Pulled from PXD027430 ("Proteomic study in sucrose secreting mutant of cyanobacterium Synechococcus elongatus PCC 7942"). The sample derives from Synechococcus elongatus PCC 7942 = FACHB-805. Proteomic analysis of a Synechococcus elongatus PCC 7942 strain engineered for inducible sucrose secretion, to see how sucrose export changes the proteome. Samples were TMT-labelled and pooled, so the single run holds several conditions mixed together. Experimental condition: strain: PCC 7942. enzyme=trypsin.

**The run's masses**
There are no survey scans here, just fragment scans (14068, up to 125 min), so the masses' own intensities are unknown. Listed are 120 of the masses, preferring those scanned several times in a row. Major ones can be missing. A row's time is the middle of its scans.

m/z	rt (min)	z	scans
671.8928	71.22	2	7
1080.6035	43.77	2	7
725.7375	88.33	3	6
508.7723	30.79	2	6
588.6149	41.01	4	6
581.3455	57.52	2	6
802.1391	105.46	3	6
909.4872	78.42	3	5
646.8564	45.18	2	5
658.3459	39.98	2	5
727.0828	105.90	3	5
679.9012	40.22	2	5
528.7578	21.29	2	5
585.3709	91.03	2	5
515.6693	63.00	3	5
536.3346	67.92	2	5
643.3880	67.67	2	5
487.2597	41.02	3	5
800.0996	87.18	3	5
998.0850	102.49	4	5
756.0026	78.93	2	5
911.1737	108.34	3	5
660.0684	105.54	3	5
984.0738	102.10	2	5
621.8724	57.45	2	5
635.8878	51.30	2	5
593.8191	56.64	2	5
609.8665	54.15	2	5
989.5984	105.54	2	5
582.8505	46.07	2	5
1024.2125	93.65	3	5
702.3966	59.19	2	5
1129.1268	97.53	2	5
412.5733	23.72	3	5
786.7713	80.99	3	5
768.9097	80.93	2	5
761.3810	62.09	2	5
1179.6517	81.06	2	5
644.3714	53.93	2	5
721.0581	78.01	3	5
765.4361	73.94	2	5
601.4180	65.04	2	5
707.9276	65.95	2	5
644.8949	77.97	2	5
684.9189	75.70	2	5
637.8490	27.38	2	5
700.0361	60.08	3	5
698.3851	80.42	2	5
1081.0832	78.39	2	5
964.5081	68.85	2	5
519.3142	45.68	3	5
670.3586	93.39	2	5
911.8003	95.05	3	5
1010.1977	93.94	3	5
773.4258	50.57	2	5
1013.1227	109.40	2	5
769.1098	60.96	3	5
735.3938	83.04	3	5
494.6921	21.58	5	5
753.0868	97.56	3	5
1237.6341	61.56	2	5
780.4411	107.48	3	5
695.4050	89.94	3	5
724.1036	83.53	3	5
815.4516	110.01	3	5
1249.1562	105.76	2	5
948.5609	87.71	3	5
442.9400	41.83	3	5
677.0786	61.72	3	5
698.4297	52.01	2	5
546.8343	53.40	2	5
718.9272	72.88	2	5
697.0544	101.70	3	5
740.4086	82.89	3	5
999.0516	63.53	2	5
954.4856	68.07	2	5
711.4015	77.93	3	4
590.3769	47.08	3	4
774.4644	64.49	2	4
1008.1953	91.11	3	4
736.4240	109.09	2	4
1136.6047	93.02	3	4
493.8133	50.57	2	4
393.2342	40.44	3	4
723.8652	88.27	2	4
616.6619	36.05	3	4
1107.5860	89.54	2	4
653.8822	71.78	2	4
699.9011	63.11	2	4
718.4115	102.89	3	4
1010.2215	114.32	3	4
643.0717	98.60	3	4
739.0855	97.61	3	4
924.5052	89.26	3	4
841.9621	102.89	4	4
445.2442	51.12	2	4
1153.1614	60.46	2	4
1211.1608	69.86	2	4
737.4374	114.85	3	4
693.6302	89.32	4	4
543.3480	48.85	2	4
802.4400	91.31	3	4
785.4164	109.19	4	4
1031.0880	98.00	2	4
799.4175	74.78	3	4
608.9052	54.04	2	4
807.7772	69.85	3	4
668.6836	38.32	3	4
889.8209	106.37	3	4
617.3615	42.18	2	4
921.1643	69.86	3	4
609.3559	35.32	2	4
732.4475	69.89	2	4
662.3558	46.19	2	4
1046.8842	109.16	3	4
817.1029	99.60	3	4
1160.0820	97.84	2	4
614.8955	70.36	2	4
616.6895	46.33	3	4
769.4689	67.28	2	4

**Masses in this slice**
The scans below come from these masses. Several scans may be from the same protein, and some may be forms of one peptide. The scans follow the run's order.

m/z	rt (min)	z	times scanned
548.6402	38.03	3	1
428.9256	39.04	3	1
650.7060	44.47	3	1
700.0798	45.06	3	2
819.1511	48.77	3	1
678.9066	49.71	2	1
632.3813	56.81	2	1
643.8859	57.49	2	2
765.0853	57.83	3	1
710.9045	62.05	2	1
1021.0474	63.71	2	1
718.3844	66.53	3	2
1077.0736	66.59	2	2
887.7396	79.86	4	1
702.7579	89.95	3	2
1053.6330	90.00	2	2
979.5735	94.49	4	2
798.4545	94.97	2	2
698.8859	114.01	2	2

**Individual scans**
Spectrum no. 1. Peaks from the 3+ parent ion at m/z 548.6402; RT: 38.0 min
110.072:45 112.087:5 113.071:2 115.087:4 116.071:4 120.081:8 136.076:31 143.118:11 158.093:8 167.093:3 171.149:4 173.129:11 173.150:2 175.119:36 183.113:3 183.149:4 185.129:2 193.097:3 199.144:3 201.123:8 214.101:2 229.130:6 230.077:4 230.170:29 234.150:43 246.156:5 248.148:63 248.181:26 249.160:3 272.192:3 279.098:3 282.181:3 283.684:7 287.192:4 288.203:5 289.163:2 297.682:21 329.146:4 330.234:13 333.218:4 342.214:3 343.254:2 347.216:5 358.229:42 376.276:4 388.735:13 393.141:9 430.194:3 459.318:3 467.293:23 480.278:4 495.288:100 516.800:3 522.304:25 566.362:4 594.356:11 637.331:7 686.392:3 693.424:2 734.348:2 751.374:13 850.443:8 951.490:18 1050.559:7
Putative peptide: [+229.1629]-GAHVVTVNDYLAR
Assignment confidence: very strong
Peak identities: 495.288 is b3 | 248.148 is b3++ | 110.072 is H immonium | 358.229 is b2 | 175.119 is y1 | 136.076 is Y immonium | 230.170 is tag ion | 522.304 is y4 | 467.293 is a3 | 297.682 is b4++ | 951.490 is y8 | 751.374 is y6 | 388.735 is b6-H2O++ | 330.234 is a2 | 594.356 is b4 | 173.129 is VT-CO internal | 393.141 is NDY internal | 158.093 is y1-NH3 | 850.443 is y7 | 201.123 is VT internal | 637.331 is y5 | 1050.559 is y9 | 229.130 is y2-NH3 | 112.087 is R-NH3 immonium | 246.156 is y2 | 347.216 is b5++ | 230.077 is ND internal | 287.192 is b1 | 566.362 is a4 | 329.146 is VND internal | 171.149 is VV-CO internal | 342.214 is y3-NH3 | 199.144 is VV internal | 183.113 is VT-H2O internal | 430.194 is TVND internal | 279.098 is DY internal | 734.348 is y6-NH3 | 693.424 is b5 | 185.129 is LA internal

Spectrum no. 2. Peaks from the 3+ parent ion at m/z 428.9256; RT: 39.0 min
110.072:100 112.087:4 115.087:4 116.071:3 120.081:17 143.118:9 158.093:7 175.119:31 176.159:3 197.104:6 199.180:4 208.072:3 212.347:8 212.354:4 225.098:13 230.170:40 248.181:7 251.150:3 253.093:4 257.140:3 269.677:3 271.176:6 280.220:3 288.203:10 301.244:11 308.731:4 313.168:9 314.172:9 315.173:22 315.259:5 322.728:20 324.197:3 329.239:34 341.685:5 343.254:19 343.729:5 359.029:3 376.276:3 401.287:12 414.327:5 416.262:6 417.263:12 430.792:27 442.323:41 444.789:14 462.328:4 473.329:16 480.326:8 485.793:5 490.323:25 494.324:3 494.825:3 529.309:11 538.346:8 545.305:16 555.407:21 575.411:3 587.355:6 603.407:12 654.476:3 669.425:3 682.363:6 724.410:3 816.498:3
Putative peptide: [+229.1629]-IFLHEQLR
Assignment confidence: very strong
Peak identities: 110.072 is H immonium | 230.170 is tag ion | 175.119 is y1 | 490.323 is b2 | 343.254 is b1 | 120.081 is F immonium | 545.305 is y4 | 603.407 is b3 | 288.203 is y2 | 158.093 is y1-NH3 | 271.176 is y2-NH3 | 416.262 is y3 | 682.363 is y5 | 315.259 is a1 | 341.685 is y5++ | 112.087 is R-NH3 immonium | 462.328 is a2 | 575.411 is a3

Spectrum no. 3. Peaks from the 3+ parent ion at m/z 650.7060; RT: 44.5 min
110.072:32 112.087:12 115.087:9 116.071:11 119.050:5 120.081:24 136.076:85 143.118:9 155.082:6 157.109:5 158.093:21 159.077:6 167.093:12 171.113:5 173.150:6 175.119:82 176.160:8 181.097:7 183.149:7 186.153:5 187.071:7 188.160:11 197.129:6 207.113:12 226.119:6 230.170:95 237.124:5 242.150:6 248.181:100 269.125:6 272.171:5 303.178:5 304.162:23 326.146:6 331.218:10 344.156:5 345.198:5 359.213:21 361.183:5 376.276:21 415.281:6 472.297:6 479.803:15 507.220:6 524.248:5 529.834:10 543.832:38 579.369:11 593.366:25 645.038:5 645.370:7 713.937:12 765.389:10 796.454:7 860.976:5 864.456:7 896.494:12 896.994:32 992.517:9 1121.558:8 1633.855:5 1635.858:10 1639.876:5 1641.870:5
Putative peptide: [+229.1629]-ELK[+229.1629]EQVIQYGER
Assignment confidence: very strong
Peak identities: 230.170 is tag ion | 136.076 is Y immonium | 175.119 is y1 | 543.832 is b5++ | 593.366 is b6++ | 304.162 is y2 | 359.213 is b1 | 158.093 is y1-NH3 | 479.803 is b4++ | 112.087 is R-NH3 immonium | 713.937 is b8++ | 765.389 is y6 | 331.218 is a1 | 992.517 is y8 | 1121.558 is y9 | 796.454 is y11++ | 187.071 is GE internal | 864.456 is y7 | 181.097 is y3++ | 645.370 is parent-NH3+++ isotope | 472.297 is b2 | 242.150 is IQ internal | 415.281 is b3++ | 507.220 is y4-NH3 | 159.077 is GE-CO internal | 524.248 is y4 | 157.109 is y1-H2O | 344.156 is y3-NH3 | 361.183 is y3 | 645.038 is parent-NH3+++

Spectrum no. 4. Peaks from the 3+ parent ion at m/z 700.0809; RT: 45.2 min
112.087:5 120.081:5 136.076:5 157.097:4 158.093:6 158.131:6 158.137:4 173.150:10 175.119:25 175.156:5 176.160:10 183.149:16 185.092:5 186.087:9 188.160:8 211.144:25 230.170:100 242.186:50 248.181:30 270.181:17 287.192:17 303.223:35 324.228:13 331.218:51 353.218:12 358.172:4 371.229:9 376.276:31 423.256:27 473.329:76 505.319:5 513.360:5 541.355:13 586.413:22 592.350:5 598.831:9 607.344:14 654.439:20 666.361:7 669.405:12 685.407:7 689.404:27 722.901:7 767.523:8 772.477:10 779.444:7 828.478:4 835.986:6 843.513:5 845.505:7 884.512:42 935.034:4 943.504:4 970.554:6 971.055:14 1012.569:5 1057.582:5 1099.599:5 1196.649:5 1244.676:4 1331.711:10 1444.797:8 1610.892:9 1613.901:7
Putative peptide: [+229.1629]-TPLIISGQVDRPSEK[+229.1629]
Assignment confidence: very strong
Peak identities: 230.170 is tag ion | 331.218 is b1 | 884.512 is y14++ | 303.223 is a1 | 376.276 is y1 | 423.256 is y5++ | 689.404 is y4 | 654.439 is b4 | 541.355 is b3 | 324.228 is PLI internal | 1331.711 is y10 | 371.229 is IISG internal | 1444.797 is y11 | 767.523 is b5 | 666.361 is y10++ | 722.901 is y11++ | 845.505 is y5 | 779.444 is y12++ | 835.986 is y13++ | 592.350 is y3 | 505.319 is y2 | 513.360 is a3 | 112.087 is R-NH3 immonium | 943.504 is y6-NH3 | 828.478 is y5-NH3 | 1244.676 is y9

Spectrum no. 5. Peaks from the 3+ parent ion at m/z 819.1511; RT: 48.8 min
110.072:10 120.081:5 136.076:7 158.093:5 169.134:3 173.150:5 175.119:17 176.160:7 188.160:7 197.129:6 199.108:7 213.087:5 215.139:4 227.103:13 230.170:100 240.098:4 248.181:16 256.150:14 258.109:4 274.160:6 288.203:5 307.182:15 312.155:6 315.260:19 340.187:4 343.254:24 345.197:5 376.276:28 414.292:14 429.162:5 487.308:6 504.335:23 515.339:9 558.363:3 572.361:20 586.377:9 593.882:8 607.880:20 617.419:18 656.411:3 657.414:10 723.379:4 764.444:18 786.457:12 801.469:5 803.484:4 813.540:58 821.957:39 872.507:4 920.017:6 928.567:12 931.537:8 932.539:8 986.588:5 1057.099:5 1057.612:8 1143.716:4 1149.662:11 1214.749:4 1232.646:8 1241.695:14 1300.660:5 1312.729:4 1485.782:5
Putative peptide: [+229.1629]-IATAAEK[+229.1629]APTDDPVIQK[+229.1629]
Assignment confidence: very strong
Peak identities: 230.170 is tag ion | 813.540 is y5 | 821.957 is b12++ | 376.276 is y1 | 343.254 is b1 | 504.335 is y2 | 607.880 is b8++ | 572.361 is b7++ | 315.260 is a1 | 617.419 is y3 | 764.444 is b11++ | 414.292 is b2 | 1241.695 is y9 | 786.457 is b6 | 928.567 is y6 | 657.414 is b5 | 515.339 is b3 | 586.377 is b4 | 199.108 is PT internal | 920.017 is b14++ | 312.155 is DPV internal | 197.129 is PV internal | 487.308 is y2-NH3 | 213.087 is DP internal | 429.162 is PTDD internal | 1057.099 is y16++ | 1214.749 is b8 | 1312.729 is y10 | 1143.716 is b7 | 169.134 is PV-CO internal | 656.411 is b9++

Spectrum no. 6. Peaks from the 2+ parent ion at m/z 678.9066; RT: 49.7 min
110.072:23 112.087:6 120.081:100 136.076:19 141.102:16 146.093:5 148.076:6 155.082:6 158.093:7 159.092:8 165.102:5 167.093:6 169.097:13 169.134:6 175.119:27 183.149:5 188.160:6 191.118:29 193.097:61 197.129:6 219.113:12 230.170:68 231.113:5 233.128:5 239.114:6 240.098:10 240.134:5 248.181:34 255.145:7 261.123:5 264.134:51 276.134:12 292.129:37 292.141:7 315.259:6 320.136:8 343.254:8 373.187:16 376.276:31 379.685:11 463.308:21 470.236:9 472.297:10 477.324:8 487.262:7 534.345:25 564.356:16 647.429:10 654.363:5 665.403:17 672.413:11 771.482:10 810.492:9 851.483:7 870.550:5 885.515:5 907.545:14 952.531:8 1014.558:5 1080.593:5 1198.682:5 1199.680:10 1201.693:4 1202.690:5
Putative peptide: [+229.1629]-LEVTVVPTNR
Assignment confidence: strong
Peak identities: 230.170 is tag ion | 175.119 is y1 | 373.187 is y3-NH3 | 672.413 is b4 | 472.297 is b2 | 771.482 is b5 | 470.236 is y4-NH3 | 343.254 is b1 | 487.262 is y4 | 158.093 is y1-NH3 | 112.087 is R-NH3 immonium | 315.259 is a1 | 870.550 is b6 | 885.515 is y8 | 1014.558 is y9

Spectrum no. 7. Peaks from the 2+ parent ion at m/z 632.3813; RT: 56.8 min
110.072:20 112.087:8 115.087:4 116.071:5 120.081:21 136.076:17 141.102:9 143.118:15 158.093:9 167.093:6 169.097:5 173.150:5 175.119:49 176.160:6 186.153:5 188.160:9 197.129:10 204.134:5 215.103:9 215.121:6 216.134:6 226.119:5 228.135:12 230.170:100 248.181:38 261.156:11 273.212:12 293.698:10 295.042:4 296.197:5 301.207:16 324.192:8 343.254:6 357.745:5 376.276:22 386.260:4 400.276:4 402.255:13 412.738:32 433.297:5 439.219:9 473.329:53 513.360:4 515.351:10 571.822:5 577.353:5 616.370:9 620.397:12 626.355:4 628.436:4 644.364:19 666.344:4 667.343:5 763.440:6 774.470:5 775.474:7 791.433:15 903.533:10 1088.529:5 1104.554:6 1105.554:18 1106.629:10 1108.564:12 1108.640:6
Putative peptide: [+229.1629]-AIYAERRR
Assignment confidence: very weak
Peak identities: 230.170 is tag ion | 175.119 is y1 | 136.076 is Y immonium | 301.207 is b1 | 273.212 is a1 | 616.370 is y4 | 158.093 is y1-NH3 | 112.087 is R-NH3 immonium | 577.353 is b3

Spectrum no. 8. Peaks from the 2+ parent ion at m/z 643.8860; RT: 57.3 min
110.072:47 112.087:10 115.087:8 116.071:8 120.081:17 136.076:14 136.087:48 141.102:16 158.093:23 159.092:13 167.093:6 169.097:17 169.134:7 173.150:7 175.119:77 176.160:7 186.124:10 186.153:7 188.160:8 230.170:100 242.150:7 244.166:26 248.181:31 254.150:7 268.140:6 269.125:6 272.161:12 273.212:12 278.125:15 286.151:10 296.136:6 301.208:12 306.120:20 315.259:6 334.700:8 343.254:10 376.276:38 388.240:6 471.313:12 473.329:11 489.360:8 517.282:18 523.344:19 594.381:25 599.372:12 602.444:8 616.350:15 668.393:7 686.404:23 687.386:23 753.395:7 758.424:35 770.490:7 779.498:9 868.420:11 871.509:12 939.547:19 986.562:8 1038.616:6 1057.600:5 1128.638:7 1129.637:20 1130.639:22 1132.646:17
Putative peptide: [+229.1629]-ASEVAALLQR
Assignment confidence: very strong
Peak identities: 230.170 is tag ion | 175.119 is y1 | 758.424 is b6 | 687.386 is b5 | 158.093 is y1-NH3 | 517.282 is b3 | 616.350 is b4 | 301.208 is b1 | 871.509 is b7 | 273.212 is a1 | 286.151 is y2-NH3 | 112.087 is R-NH3 immonium | 986.562 is y9 | 242.150 is VAA internal | 770.490 is y7 | 388.240 is b2

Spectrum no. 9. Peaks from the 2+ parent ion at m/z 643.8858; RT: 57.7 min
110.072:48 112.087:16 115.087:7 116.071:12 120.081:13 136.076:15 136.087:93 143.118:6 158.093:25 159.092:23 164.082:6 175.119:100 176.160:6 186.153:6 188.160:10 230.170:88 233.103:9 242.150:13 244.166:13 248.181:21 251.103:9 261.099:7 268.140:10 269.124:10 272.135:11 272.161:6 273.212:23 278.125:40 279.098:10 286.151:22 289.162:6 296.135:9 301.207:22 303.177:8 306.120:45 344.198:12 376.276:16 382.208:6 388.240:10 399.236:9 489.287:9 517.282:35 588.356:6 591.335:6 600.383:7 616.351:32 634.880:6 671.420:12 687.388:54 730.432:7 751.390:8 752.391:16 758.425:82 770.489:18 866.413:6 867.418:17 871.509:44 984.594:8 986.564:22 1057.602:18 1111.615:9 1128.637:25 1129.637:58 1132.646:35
The same precursor as scan 8 and at about the same time. The peaks in common include that scan's b3, b4, b5, b6, b7, y1, y7 and y9.
Putative peptide: [+229.1629]-ASEVAALLQR
Assignment confidence: very strong
Peak identities: 175.119 is y1 | 230.170 is tag ion | 758.425 is b6 | 687.388 is b5 | 871.509 is b7 | 517.282 is b3 | 616.351 is b4 | 158.093 is y1-NH3 | 273.212 is a1 | 301.207 is b1 | 986.564 is y9 | 286.151 is y2-NH3 | 770.489 is y7 | 112.087 is R-NH3 immonium | 242.150 is LQ internal | 671.420 is y6 | 388.240 is b2 | 399.236 is y3-NH3 | 489.287 is a3 | 303.177 is y2 | 984.594 is b8 | 600.383 is y5 | 730.432 is a6 | 634.880 is parent-H2O++ | 588.356 is a4

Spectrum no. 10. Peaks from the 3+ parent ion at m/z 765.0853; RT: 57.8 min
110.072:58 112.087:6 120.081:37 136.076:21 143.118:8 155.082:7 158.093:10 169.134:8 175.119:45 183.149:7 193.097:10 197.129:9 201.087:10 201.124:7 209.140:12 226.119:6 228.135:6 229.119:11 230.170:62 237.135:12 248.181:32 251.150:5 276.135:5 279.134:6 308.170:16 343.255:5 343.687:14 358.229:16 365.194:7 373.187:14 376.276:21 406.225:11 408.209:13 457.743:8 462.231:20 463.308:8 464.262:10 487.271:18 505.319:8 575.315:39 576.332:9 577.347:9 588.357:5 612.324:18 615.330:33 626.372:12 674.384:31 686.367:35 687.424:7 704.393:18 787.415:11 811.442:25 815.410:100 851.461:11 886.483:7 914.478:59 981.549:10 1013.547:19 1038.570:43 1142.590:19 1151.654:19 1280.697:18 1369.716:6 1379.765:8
Putative peptide: [+229.1629]-QEQAEVVELGGLHVIGTER
Assignment confidence: very strong
Peak identities: 815.410 is b5 | 230.170 is tag ion | 914.478 is b6 | 110.072 is H immonium | 175.119 is y1 | 1038.570 is y10 | 575.315 is y5 | 686.367 is b4 | 615.330 is b3 | 674.384 is y6 | 811.442 is y7 | 462.231 is y4 | 1151.654 is y11 | 1142.590 is b8 | 1013.547 is b7 | 1280.697 is y12 | 487.271 is b2 | 358.229 is b1 | 308.170 is GLH internal | 209.140 is HV-CO internal | 237.135 is HV internal | 851.461 is b14-NH3++ | 229.119 is EV internal | 787.415 is a5 | 406.225 is y7++ | 201.087 is AE internal | 981.549 is y9 | 158.093 is y1-NH3 | 576.332 is y11++ | 1379.765 is y13 | 886.483 is a6 | 201.124 is EV-CO internal | 365.194 is GGLH internal | 1369.716 is b11 | 228.135 is LGG internal | 112.087 is R-NH3 immonium | 251.150 is LH internal

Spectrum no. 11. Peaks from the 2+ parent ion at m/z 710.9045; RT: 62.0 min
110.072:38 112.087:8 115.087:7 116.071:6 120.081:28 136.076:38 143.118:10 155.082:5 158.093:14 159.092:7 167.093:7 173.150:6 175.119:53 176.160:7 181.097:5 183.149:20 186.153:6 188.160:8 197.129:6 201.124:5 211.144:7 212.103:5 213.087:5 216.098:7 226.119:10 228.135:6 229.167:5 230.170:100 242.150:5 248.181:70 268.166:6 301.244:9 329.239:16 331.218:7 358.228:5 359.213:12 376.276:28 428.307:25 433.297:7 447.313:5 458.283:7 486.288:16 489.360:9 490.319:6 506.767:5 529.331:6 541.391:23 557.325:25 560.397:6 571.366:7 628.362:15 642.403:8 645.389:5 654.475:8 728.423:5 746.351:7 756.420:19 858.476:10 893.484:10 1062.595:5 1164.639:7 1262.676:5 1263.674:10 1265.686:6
Putative peptide: [+229.1629]-EVLASEFLQR
Assignment confidence: very strong
Peak identities: 230.170 is tag ion | 175.119 is y1 | 120.081 is F immonium | 158.093 is y1-NH3 | 359.213 is b1 | 858.476 is b6 | 642.403 is b4 | 112.087 is R-NH3 immonium | 331.218 is a1 | 571.366 is b3 | 458.283 is b2 | 1062.595 is y9
Further peaks fit a co-eluting peptide: [+229.1629]-AGQAAQPLGTISQVQLYR, 3+, precursor 710.73. Ions: 358.228 is b2 | 486.288 is b3 | 557.325 is b4 | 628.362 is b5 | 756.420 is b6 | 893.484 is y7 | 1164.639 is y10

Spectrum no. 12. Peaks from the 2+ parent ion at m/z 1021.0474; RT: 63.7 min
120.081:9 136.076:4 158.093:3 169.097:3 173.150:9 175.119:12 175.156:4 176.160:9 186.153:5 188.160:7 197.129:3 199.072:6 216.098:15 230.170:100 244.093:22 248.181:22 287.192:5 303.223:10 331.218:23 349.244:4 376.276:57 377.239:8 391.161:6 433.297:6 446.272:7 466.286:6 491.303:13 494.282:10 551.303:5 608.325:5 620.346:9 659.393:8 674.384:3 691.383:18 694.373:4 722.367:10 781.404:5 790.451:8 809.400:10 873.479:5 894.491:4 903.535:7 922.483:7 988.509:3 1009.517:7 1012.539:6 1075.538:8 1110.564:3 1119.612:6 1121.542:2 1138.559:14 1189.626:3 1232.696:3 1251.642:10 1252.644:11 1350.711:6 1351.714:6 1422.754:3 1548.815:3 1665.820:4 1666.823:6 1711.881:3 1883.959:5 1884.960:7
Putative peptide: [+229.1629]-TYGGNSLSELVAEDK[+229.1629]
Assignment confidence: very strong
Peak identities: 230.170 is tag ion | 376.276 is y1 | 331.218 is b1 | 691.383 is y4 | 1138.559 is b9 | 491.303 is y2 | 1252.644 is b10 isotope | 809.400 is b6 | 722.367 is b5 | 1251.642 is b10 | 303.223 is a1 | 494.282 is b2 | 620.346 is y3 | 790.451 is y5 | 903.535 is y6 | 922.483 is b7 | 1009.517 is b8 | 1351.714 is b11 isotope | 1350.711 is b11 | 1119.612 is y8 | 1012.539 is parent-NH3++ | 466.286 is a2 | 1666.823 is b14 isotope | 551.303 is b3 | 781.404 is a6 | 608.325 is b4 | 136.076 is Y immonium | 694.373 is a5 | 894.491 is a7 | 1665.820 is b14 | 1232.696 is y9 | 1110.564 is a9

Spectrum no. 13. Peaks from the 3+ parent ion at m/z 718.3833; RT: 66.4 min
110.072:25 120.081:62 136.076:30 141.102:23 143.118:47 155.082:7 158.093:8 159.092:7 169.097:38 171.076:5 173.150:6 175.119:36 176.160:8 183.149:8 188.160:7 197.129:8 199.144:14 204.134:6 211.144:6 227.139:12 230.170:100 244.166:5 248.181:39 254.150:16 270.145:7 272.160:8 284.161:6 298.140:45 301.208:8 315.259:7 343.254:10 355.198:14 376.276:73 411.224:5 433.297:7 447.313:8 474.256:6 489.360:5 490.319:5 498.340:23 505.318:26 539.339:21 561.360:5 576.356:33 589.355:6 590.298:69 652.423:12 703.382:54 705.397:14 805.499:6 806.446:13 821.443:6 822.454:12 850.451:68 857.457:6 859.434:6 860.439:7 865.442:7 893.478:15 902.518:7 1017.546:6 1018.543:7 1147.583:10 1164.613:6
Putative peptide: [+229.1629]-ASSDIFPAELSTEAEK[+229.1629]
Assignment confidence: very strong
Peak identities: 230.170 is tag ion | 376.276 is y1 | 590.298 is b4 | 850.451 is b6 | 120.081 is F immonium | 703.382 is b5 | 298.140 is PAE internal | 576.356 is y3 | 505.318 is y2 | 893.478 is y6 | 705.397 is y4 | 806.446 is y5 | 822.454 is a6 | 1147.583 is b9 | 301.208 is b1 | 1018.543 is b8 | 411.224 is PAEL internal

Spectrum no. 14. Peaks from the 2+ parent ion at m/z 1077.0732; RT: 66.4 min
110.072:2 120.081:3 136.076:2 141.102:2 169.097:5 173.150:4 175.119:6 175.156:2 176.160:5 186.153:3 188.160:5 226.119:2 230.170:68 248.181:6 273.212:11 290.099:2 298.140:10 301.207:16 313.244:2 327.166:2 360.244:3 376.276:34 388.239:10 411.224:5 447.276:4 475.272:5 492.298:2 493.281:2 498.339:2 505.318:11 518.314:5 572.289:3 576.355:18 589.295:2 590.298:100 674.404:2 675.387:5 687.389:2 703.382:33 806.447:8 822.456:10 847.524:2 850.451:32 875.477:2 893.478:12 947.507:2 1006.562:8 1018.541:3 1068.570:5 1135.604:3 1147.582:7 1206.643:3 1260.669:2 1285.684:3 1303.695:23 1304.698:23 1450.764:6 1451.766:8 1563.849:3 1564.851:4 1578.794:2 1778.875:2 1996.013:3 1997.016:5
Same neutral mass as scan 13, in a different charge state and at about the same time. Recurring here: scan 13's b6, b8, b9, y1, y2, y3, y5 and y6.
Putative peptide: [+229.1629]-ASSDIFPAELSTEAEK[+229.1629]
Assignment confidence: very strong
Peak identities: 590.298 is b4 | 230.170 is tag ion | 376.276 is y1 | 703.382 is b5 | 850.451 is b6 | 1304.698 is y10 isotope | 1303.695 is y10 | 576.355 is y3 | 301.207 is b1 | 893.478 is y6 | 505.318 is y2 | 273.212 is a1 | 298.140 is PAE internal | 822.456 is a6 | 388.239 is b2 | 1006.562 is y7 | 1451.766 is y11 isotope | 806.447 is y5 | 1147.582 is b9 | 1450.764 is y11 | 675.387 is a5 | 475.272 is b3 | 411.224 is PAEL internal | 169.097 is PA internal | 1564.851 is y12 isotope | 447.276 is a3 | 1135.604 is y8 | 120.081 is F immonium | 360.244 is a2 | 1018.541 is b8 | 1563.849 is y12 | 572.289 is b4-H2O | 1285.684 is y10-H2O | 1206.643 is y9 | 1260.669 is b10 | 141.102 is PA-CO internal | 947.507 is b7 | 290.099 is SSD internal | 687.389 is y4-H2O

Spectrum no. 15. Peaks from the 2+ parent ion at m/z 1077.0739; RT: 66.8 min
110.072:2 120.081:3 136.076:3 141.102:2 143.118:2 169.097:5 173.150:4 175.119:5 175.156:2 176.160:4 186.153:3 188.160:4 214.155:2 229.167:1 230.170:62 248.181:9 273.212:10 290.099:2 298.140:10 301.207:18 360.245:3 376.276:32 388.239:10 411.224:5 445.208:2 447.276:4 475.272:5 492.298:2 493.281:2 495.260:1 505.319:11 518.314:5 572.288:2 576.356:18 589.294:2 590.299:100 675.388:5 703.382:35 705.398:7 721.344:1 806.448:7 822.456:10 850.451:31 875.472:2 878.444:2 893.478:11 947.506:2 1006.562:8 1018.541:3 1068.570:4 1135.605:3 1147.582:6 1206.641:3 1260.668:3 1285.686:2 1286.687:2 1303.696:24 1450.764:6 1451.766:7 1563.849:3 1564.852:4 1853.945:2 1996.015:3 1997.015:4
Same precursor as scan 14 and at about the same time. Shared peaks include scan 14's y5, y6, y7, y8, y9, y10, y11 and y12.
Putative peptide: [+229.1629]-ASSDIFPAELSTEAEK[+229.1629]
Assignment confidence: very strong
Peak identities: 590.299 is b4 | 230.170 is tag ion | 703.382 is b5 | 376.276 is y1 | 850.451 is b6 | 1303.696 is y10 | 576.356 is y3 | 301.207 is b1 | 893.478 is y6 | 505.319 is y2 | 822.456 is a6 | 273.212 is a1 | 298.140 is PAE internal | 388.239 is b2 | 1006.562 is y7 | 705.398 is y4 | 1451.766 is y11 isotope | 806.448 is y5 | 1147.582 is b9 | 1450.764 is y11 | 675.388 is a5 | 169.097 is PA internal | 475.272 is b3 | 411.224 is PAEL internal | 1564.852 is y12 isotope | 447.276 is a3 | 120.081 is F immonium | 1018.541 is b8 | 360.245 is a2 | 1563.849 is y12 | 1135.605 is y8 | 1260.668 is b10 | 1206.641 is y9 | 572.288 is b4-H2O | 1286.687 is y10-H2O isotope | 1285.686 is y10-H2O | 141.102 is PA-CO internal | 947.506 is b7 | 875.472 is y6-H2O | 290.099 is SSD internal | 445.208 is FPAE internal

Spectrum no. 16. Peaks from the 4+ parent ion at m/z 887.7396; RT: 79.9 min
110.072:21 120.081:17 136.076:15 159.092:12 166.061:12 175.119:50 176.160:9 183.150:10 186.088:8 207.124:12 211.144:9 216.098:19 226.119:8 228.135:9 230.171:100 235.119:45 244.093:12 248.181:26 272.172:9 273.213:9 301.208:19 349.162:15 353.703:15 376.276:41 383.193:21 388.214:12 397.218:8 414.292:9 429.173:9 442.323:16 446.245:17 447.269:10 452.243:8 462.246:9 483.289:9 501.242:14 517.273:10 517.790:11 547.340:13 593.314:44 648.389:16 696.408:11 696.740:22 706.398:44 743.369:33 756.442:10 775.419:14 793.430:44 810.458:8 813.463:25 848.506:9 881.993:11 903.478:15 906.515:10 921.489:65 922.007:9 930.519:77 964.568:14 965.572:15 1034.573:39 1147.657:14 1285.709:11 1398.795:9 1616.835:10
Putative peptide: [+229.1629]-SEFLSQLLNEQGIPHNLLNAK[+229.1629]PENVER
Assignment confidence: very strong
Peak identities: 230.171 is tag ion | 930.519 is y14++ | 921.489 is b6 | 175.119 is y1 | 235.119 is PH internal | 593.314 is b3 | 706.398 is b4 | 793.430 is b5 | 1034.573 is b7 | 743.369 is y6 | 813.463 is y12++ | 110.072 is H immonium | 216.098 is SQ internal | 120.081 is F immonium | 446.245 is b2 | 903.478 is b6-H2O | 349.162 is PHN internal | 775.419 is b5-H2O | 1147.657 is b8 | 207.124 is PH-CO internal | 244.093 is NE internal | 1285.709 is y9 | 881.993 is y13++ | 183.150 is IP-CO internal | 517.273 is y4 | 756.442 is y11++ | 429.173 is NEQG internal | 211.144 is IP internal | 1398.795 is y10 | 462.246 is IPHN internal | 228.135 is LN internal | 922.007 is y14-NH3++ | 186.088 is QG internal

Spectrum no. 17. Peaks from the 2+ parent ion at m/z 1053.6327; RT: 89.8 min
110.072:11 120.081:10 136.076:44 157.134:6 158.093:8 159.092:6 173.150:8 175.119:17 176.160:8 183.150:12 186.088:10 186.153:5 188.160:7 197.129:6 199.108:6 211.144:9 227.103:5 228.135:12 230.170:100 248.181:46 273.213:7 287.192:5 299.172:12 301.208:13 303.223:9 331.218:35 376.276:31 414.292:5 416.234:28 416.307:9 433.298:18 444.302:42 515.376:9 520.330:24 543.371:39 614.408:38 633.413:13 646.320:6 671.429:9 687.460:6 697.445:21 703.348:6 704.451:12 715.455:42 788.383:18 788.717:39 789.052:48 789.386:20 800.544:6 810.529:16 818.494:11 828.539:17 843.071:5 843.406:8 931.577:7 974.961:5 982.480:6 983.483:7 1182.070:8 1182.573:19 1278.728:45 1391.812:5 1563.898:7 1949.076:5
Putative peptide: [+229.1629]-TLVATLPSYLNALSGK[+229.1629]
Assignment confidence: very strong
Peak identities: 230.170 is tag ion | 1278.728 is y10 | 136.076 is Y immonium | 715.455 is b5 | 444.302 is b2 | 543.371 is b3 | 614.408 is b4 | 331.218 is b1 | 376.276 is y1 | 520.330 is y3 | 697.445 is b5-H2O | 433.298 is y2 | 828.539 is b6 | 810.529 is b6-H2O | 633.413 is y4 | 183.150 is LP-CO internal | 704.451 is y5 | 299.172 is LNA internal | 228.135 is LN internal | 818.494 is y6 | 186.088 is NA internal | 211.144 is LP internal | 416.307 is a2 | 515.376 is a3 | 303.223 is a1 | 158.093 is NA-CO internal | 1563.898 is y13 | 931.577 is y7 | 687.460 is a5 | 800.544 is a6 | 646.320 is PSYLNA internal | 1391.812 is y11

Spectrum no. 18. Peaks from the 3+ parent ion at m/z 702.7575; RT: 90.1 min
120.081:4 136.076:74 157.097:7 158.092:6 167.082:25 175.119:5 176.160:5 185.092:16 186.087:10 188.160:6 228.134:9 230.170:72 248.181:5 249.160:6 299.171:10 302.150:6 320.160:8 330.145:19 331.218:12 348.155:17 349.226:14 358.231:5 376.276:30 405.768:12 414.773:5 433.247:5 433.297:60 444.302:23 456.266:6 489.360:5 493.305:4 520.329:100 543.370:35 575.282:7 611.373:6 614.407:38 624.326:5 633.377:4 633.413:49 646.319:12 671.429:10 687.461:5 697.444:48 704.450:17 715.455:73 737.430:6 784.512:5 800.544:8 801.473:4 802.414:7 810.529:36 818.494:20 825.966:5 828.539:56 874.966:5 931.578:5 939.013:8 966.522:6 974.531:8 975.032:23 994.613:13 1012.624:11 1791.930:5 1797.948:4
Same neutral mass as scan 17, at another charge and at about the same time. The peaks in common include that scan's b6, y1, y2, y3, y4, y5, y6 and y7.
Putative peptide: [+229.1629]-TLVATLPSYLNALSGK[+229.1629]
Assignment confidence: very strong
Peak identities: 520.329 is y3 | 136.076 is Y immonium | 715.455 is b5 | 230.170 is tag ion | 433.297 is y2 | 828.539 is b6 | 633.413 is y4 | 697.444 is b5-H2O | 614.407 is b4 | 810.529 is b6-H2O | 543.370 is b3 | 376.276 is y1 | 167.082 is PS-H2O internal | 444.302 is b2 | 818.494 is y6 | 330.145 is PSY-H2O internal | 348.155 is PSY internal | 704.450 is y5 | 185.092 is PS internal | 994.613 is b8-H2O | 646.319 is PSYLNA internal | 331.218 is b1 | 1012.624 is b8 | 299.171 is LNA internal | 186.087 is NA internal | 228.134 is LN internal | 800.544 is a6 | 575.282 is PSYLN internal | 157.097 is PS-CO internal | 158.092 is NA-CO internal | 687.461 is a5 | 931.578 is y7 | 801.473 is y6-NH3

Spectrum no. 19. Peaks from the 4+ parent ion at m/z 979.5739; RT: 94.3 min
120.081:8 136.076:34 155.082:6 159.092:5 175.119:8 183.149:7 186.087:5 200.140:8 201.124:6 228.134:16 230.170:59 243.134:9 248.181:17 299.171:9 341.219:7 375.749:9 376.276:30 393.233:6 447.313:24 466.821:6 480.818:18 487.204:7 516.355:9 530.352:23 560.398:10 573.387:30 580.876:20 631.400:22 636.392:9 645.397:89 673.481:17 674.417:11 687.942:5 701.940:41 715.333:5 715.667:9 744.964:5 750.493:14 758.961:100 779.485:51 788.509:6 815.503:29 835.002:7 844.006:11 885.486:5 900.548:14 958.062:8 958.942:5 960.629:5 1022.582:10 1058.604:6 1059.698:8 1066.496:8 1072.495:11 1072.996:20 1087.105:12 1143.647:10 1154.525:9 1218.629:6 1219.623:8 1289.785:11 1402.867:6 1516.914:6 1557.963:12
Putative peptide: [+229.1629]-YK[+229.1629]PLVTEINLLEEDIEPLSDK[+229.1629]DLIAK[+229.1629]
Assignment confidence: very strong
Peak identities: 758.961 is b9++ | 645.397 is b7++ | 230.170 is tag ion | 779.485 is y10++ | 701.940 is b8++ | 136.076 is Y immonium | 376.276 is y1 | 573.387 is y6++ | 815.503 is b10++ | 447.313 is y2 | 530.352 is b5++ | 580.876 is b6++ | 480.818 is b4++ | 673.481 is y4 | 228.134 is IN internal | 750.493 is b2 | 900.548 is y12++ | 1087.105 is y15++ | 1557.963 is y10 | 1289.785 is b7 | 674.417 is y8++ | 844.006 is y11++ | 1022.582 is y14++ | 1143.647 is y16++ | 560.398 is y3 | 636.392 is b7-H2O++ | 243.134 is EI internal | 375.749 is b2++ | 1059.698 is b5 | 958.062 is y13++ | 200.140 is IN-CO internal | 341.219 is INL internal | 835.002 is y11-H2O++ | 487.204 is LEED internal | 393.233 is b1 | 1058.604 is b14++ | 1402.867 is b8 | 201.124 is VT internal | 1516.914 is b9 | 788.509 is y5 | 960.629 is b4 | 885.486 is PLSDK[+229.1629]D internal

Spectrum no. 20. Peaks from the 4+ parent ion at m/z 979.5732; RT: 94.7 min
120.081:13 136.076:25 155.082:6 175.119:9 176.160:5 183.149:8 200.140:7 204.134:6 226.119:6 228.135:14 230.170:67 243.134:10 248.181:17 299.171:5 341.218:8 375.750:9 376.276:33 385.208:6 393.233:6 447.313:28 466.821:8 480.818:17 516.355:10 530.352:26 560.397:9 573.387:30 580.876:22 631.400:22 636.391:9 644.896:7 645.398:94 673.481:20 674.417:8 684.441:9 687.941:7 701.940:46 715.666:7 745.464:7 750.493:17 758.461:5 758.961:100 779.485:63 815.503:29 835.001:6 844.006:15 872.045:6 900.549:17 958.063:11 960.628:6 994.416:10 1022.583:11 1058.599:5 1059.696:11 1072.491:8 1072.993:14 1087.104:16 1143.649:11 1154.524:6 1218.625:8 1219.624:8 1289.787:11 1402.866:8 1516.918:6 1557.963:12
Same precursor as scan 19 and at about the same time. Shared peaks include scan 19's y10, y10++, y11++, y12++, y13++, y14++, y15++ and y16++.
Putative peptide: [+229.1629]-YK[+229.1629]PLVTEINLLEEDIEPLSDK[+229.1629]DLIAK[+229.1629]
Assignment confidence: very strong
Peak identities: 758.961 is b9++ | 645.398 is b7++ | 230.170 is tag ion | 779.485 is y10++ | 701.940 is b8++ | 376.276 is y1 | 573.387 is y6++ | 815.503 is b10++ | 447.313 is y2 | 530.352 is b5++ | 136.076 is Y immonium | 580.876 is b6++ | 673.481 is y4 | 900.549 is y12++ | 480.818 is b4++ | 750.493 is b2 | 1087.104 is y15++ | 844.006 is y11++ | 228.135 is IN internal | 1557.963 is y10 | 1143.649 is y16++ | 1022.583 is y14++ | 958.063 is y13++ | 1289.787 is b7 | 1059.696 is b5 | 243.134 is EI internal | 375.750 is b2++ | 560.397 is y3 | 636.391 is b7-H2O++ | 341.218 is INL internal | 1402.866 is b8 | 674.417 is y8++ | 200.140 is IN-CO internal | 393.233 is b1 | 1516.918 is b9 | 835.001 is y11-H2O++ | 960.628 is b4 | 872.045 is b11++ | 1058.599 is b14++

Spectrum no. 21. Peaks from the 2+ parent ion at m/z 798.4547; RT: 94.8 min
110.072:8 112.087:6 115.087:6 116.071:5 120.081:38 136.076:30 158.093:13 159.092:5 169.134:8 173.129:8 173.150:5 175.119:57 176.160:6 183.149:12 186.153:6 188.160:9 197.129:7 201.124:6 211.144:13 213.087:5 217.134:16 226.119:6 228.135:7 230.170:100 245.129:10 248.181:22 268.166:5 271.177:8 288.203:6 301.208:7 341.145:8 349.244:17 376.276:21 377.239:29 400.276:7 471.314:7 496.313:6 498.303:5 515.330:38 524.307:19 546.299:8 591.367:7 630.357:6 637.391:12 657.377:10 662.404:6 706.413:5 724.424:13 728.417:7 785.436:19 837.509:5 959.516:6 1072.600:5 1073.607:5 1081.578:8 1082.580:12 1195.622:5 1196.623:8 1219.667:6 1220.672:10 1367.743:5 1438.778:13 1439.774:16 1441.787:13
Putative peptide: [+229.1629]-FFLSLEDNLLR
Assignment confidence: very strong
Peak identities: 230.170 is tag ion | 175.119 is y1 | 120.081 is F immonium | 515.330 is y4 | 377.239 is b1 | 524.307 is b2 | 349.244 is a1 | 724.424 is b4 | 158.093 is y1-NH3 | 637.391 is b3 | 271.177 is y2-NH3 | 1196.623 is b8 isotope | 1081.578 is b7 | 288.203 is y2 | 1219.667 is y10 | 959.516 is y8 | 112.087 is R-NH3 immonium | 496.313 is a2 | 630.357 is y5 | 1195.622 is b8 | 498.303 is y4-NH3 | 706.413 is b4-H2O | 1073.607 is y9 isotope | 837.509 is b5 | 1072.600 is y9

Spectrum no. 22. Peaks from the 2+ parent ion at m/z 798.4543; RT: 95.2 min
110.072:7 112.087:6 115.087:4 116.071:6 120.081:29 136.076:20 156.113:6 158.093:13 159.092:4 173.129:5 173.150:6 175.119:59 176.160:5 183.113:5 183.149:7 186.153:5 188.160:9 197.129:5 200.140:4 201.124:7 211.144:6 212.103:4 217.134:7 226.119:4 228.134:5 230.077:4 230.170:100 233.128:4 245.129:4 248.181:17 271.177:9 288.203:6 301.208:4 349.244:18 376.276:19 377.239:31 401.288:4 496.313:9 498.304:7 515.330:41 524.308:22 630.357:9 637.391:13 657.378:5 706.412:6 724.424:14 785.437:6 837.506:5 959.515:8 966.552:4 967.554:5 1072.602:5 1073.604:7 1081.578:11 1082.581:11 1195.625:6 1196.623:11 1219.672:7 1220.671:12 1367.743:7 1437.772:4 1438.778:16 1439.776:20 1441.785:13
The same precursor as scan 21 and at about the same time. Shared peaks include scan 21's b8, y1, y2, y4, y5, y8, y9 and y10.
Putative peptide: [+229.1629]-FFLSLEDNLLR
Assignment confidence: very strong
Peak identities: 230.170 is tag ion | 175.119 is y1 | 515.330 is y4 | 377.239 is b1 | 120.081 is F immonium | 524.308 is b2 | 349.244 is a1 | 724.424 is b4 | 158.093 is y1-NH3 | 637.391 is b3 | 1082.581 is b7 isotope | 1081.578 is b7 | 271.177 is y2-NH3 | 496.313 is a2 | 630.357 is y5 | 959.515 is y8 | 1219.672 is y10 | 498.304 is y4-NH3 | 1073.604 is y9 isotope | 201.124 is LS internal | 1195.625 is b8 | 112.087 is R-NH3 immonium | 706.412 is b4-H2O | 288.203 is y2 | 228.134 is NL internal | 837.506 is b5 | 1072.602 is y9 | 173.129 is LS-CO internal | 183.113 is LS-H2O internal | 967.554 is b6 isotope | 200.140 is NL-CO internal | 966.552 is b6 | 230.077 is DN internal | 401.288 is y3

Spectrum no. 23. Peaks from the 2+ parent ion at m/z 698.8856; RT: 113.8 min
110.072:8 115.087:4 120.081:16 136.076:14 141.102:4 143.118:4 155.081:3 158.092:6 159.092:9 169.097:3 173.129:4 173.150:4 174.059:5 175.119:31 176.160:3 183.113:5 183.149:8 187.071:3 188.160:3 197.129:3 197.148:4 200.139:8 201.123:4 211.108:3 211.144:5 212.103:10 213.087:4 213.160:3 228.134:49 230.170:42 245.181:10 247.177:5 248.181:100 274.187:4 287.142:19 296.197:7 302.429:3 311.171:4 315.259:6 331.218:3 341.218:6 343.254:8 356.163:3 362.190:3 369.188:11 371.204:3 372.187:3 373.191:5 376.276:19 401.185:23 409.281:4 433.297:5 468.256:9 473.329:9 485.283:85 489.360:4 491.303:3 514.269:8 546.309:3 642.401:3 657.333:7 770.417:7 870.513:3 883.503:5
Putative peptide: [+42.0106]-MLNLLLGDPNVR
Assignment confidence: very strong
Peak identities: 485.283 is y4 | 175.119 is y1 | 401.185 is b3 | 287.142 is b2 | 468.256 is y4-NH3 | 514.269 is b4 | 770.417 is y7 | 657.333 is y6 | 158.092 is y1-NH3 | 341.218 is LNL internal | 174.059 is b1 | 373.191 is a3 | 883.503 is y8 | 311.171 is PNV internal | 274.187 is y2 | 371.204 is y3-NH3

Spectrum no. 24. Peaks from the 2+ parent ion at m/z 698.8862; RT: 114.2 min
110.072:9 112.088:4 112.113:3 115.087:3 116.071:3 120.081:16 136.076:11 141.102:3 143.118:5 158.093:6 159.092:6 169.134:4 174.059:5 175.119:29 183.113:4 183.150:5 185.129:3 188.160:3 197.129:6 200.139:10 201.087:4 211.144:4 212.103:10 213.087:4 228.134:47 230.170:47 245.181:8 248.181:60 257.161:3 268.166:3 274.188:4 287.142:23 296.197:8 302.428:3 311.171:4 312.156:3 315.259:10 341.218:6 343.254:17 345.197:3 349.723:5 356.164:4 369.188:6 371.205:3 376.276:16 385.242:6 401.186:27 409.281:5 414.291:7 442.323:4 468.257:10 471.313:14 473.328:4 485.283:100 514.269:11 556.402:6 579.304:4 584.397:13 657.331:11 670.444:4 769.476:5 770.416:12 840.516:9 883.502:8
The same precursor as scan 23 and at about the same time. The peaks in common include scan 23's b3, b4, y1, y2, y4, y6, y7 and y8.
Putative peptide: [+42.0106]-MLNLLLGDPNVR
Assignment confidence: very strong
Peak identities: 485.283 is y4 | 175.119 is y1 | 401.186 is b3 | 287.142 is b2 | 770.416 is y7 | 657.331 is y6 | 514.269 is b4 | 468.257 is y4-NH3 | 883.502 is y8 | 158.093 is y1-NH3 | 341.218 is LNL internal | 174.059 is b1 | 274.188 is y2 | 112.088 is R-NH3 immonium | 311.171 is PNV internal | 371.205 is y3-NH3 | 257.161 is y2-NH3

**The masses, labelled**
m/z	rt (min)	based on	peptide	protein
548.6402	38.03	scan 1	[+229.1629]-GAHVVTVNDYLAR	secA
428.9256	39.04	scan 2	[+229.1629]-IFLHEQLR	secA
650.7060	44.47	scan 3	[+229.1629]-ELK[+229.1629]EQVIQYGER	secA
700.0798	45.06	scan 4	[+229.1629]-TPLIISGQVDRPSEK[+229.1629]	secA
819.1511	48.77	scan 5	[+229.1629]-IATAAEK[+229.1629]APTDDPVIQK[+229.1629]	secA
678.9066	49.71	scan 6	[+229.1629]-LEVTVVPTNR	secA
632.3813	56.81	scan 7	[+229.1629]-AIYAERRR (only a guess)	secA, if the peptide is right
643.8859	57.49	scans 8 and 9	[+229.1629]-ASEVAALLQR	secA
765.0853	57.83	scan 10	[+229.1629]-QEQAEVVELGGLHVIGTER	secA
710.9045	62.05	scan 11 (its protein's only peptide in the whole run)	[+229.1629]-EVLASEFLQR	ydiU (rests on one peptide)
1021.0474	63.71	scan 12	[+229.1629]-TYGGNSLSELVAEDK[+229.1629]	secA
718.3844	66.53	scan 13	[+229.1629]-ASSDIFPAELSTEAEK[+229.1629]	secA
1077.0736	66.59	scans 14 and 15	[+229.1629]-ASSDIFPAELSTEAEK[+229.1629]	secA
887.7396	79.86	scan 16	[+229.1629]-SEFLSQLLNEQGIPHNLLNAK[+229.1629]PENVER	secA
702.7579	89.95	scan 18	[+229.1629]-TLVATLPSYLNALSGK[+229.1629]	secA
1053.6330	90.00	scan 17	[+229.1629]-TLVATLPSYLNALSGK[+229.1629]	secA
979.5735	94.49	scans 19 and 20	[+229.1629]-YK[+229.1629]PLVTEINLLEEDIEPLSDK[+229.1629]DLIAK[+229.1629]	secA
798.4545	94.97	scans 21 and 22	[+229.1629]-FFLSLEDNLLR	secA
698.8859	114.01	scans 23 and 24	[+42.0106]-MLNLLLGDPNVR	secA

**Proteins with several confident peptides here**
- Scans 1, 2, 3, 4, 5, 6, 8, 9, 10, 12, 13, 14, 15, 16, 17, 18, 19, 20, 21, 22, 23 and 24: 15 peptides of Protein translocase subunit SecA (secA, Q55357). These scans cover residues 1-12, 17-42, 113-141, 225-239, 243-252, 402-411, 457-483, 572-587, 599-630, 648-666, 691-701, 776-787 and 840-847 of its 948 residues. Scan 7 may belong here too.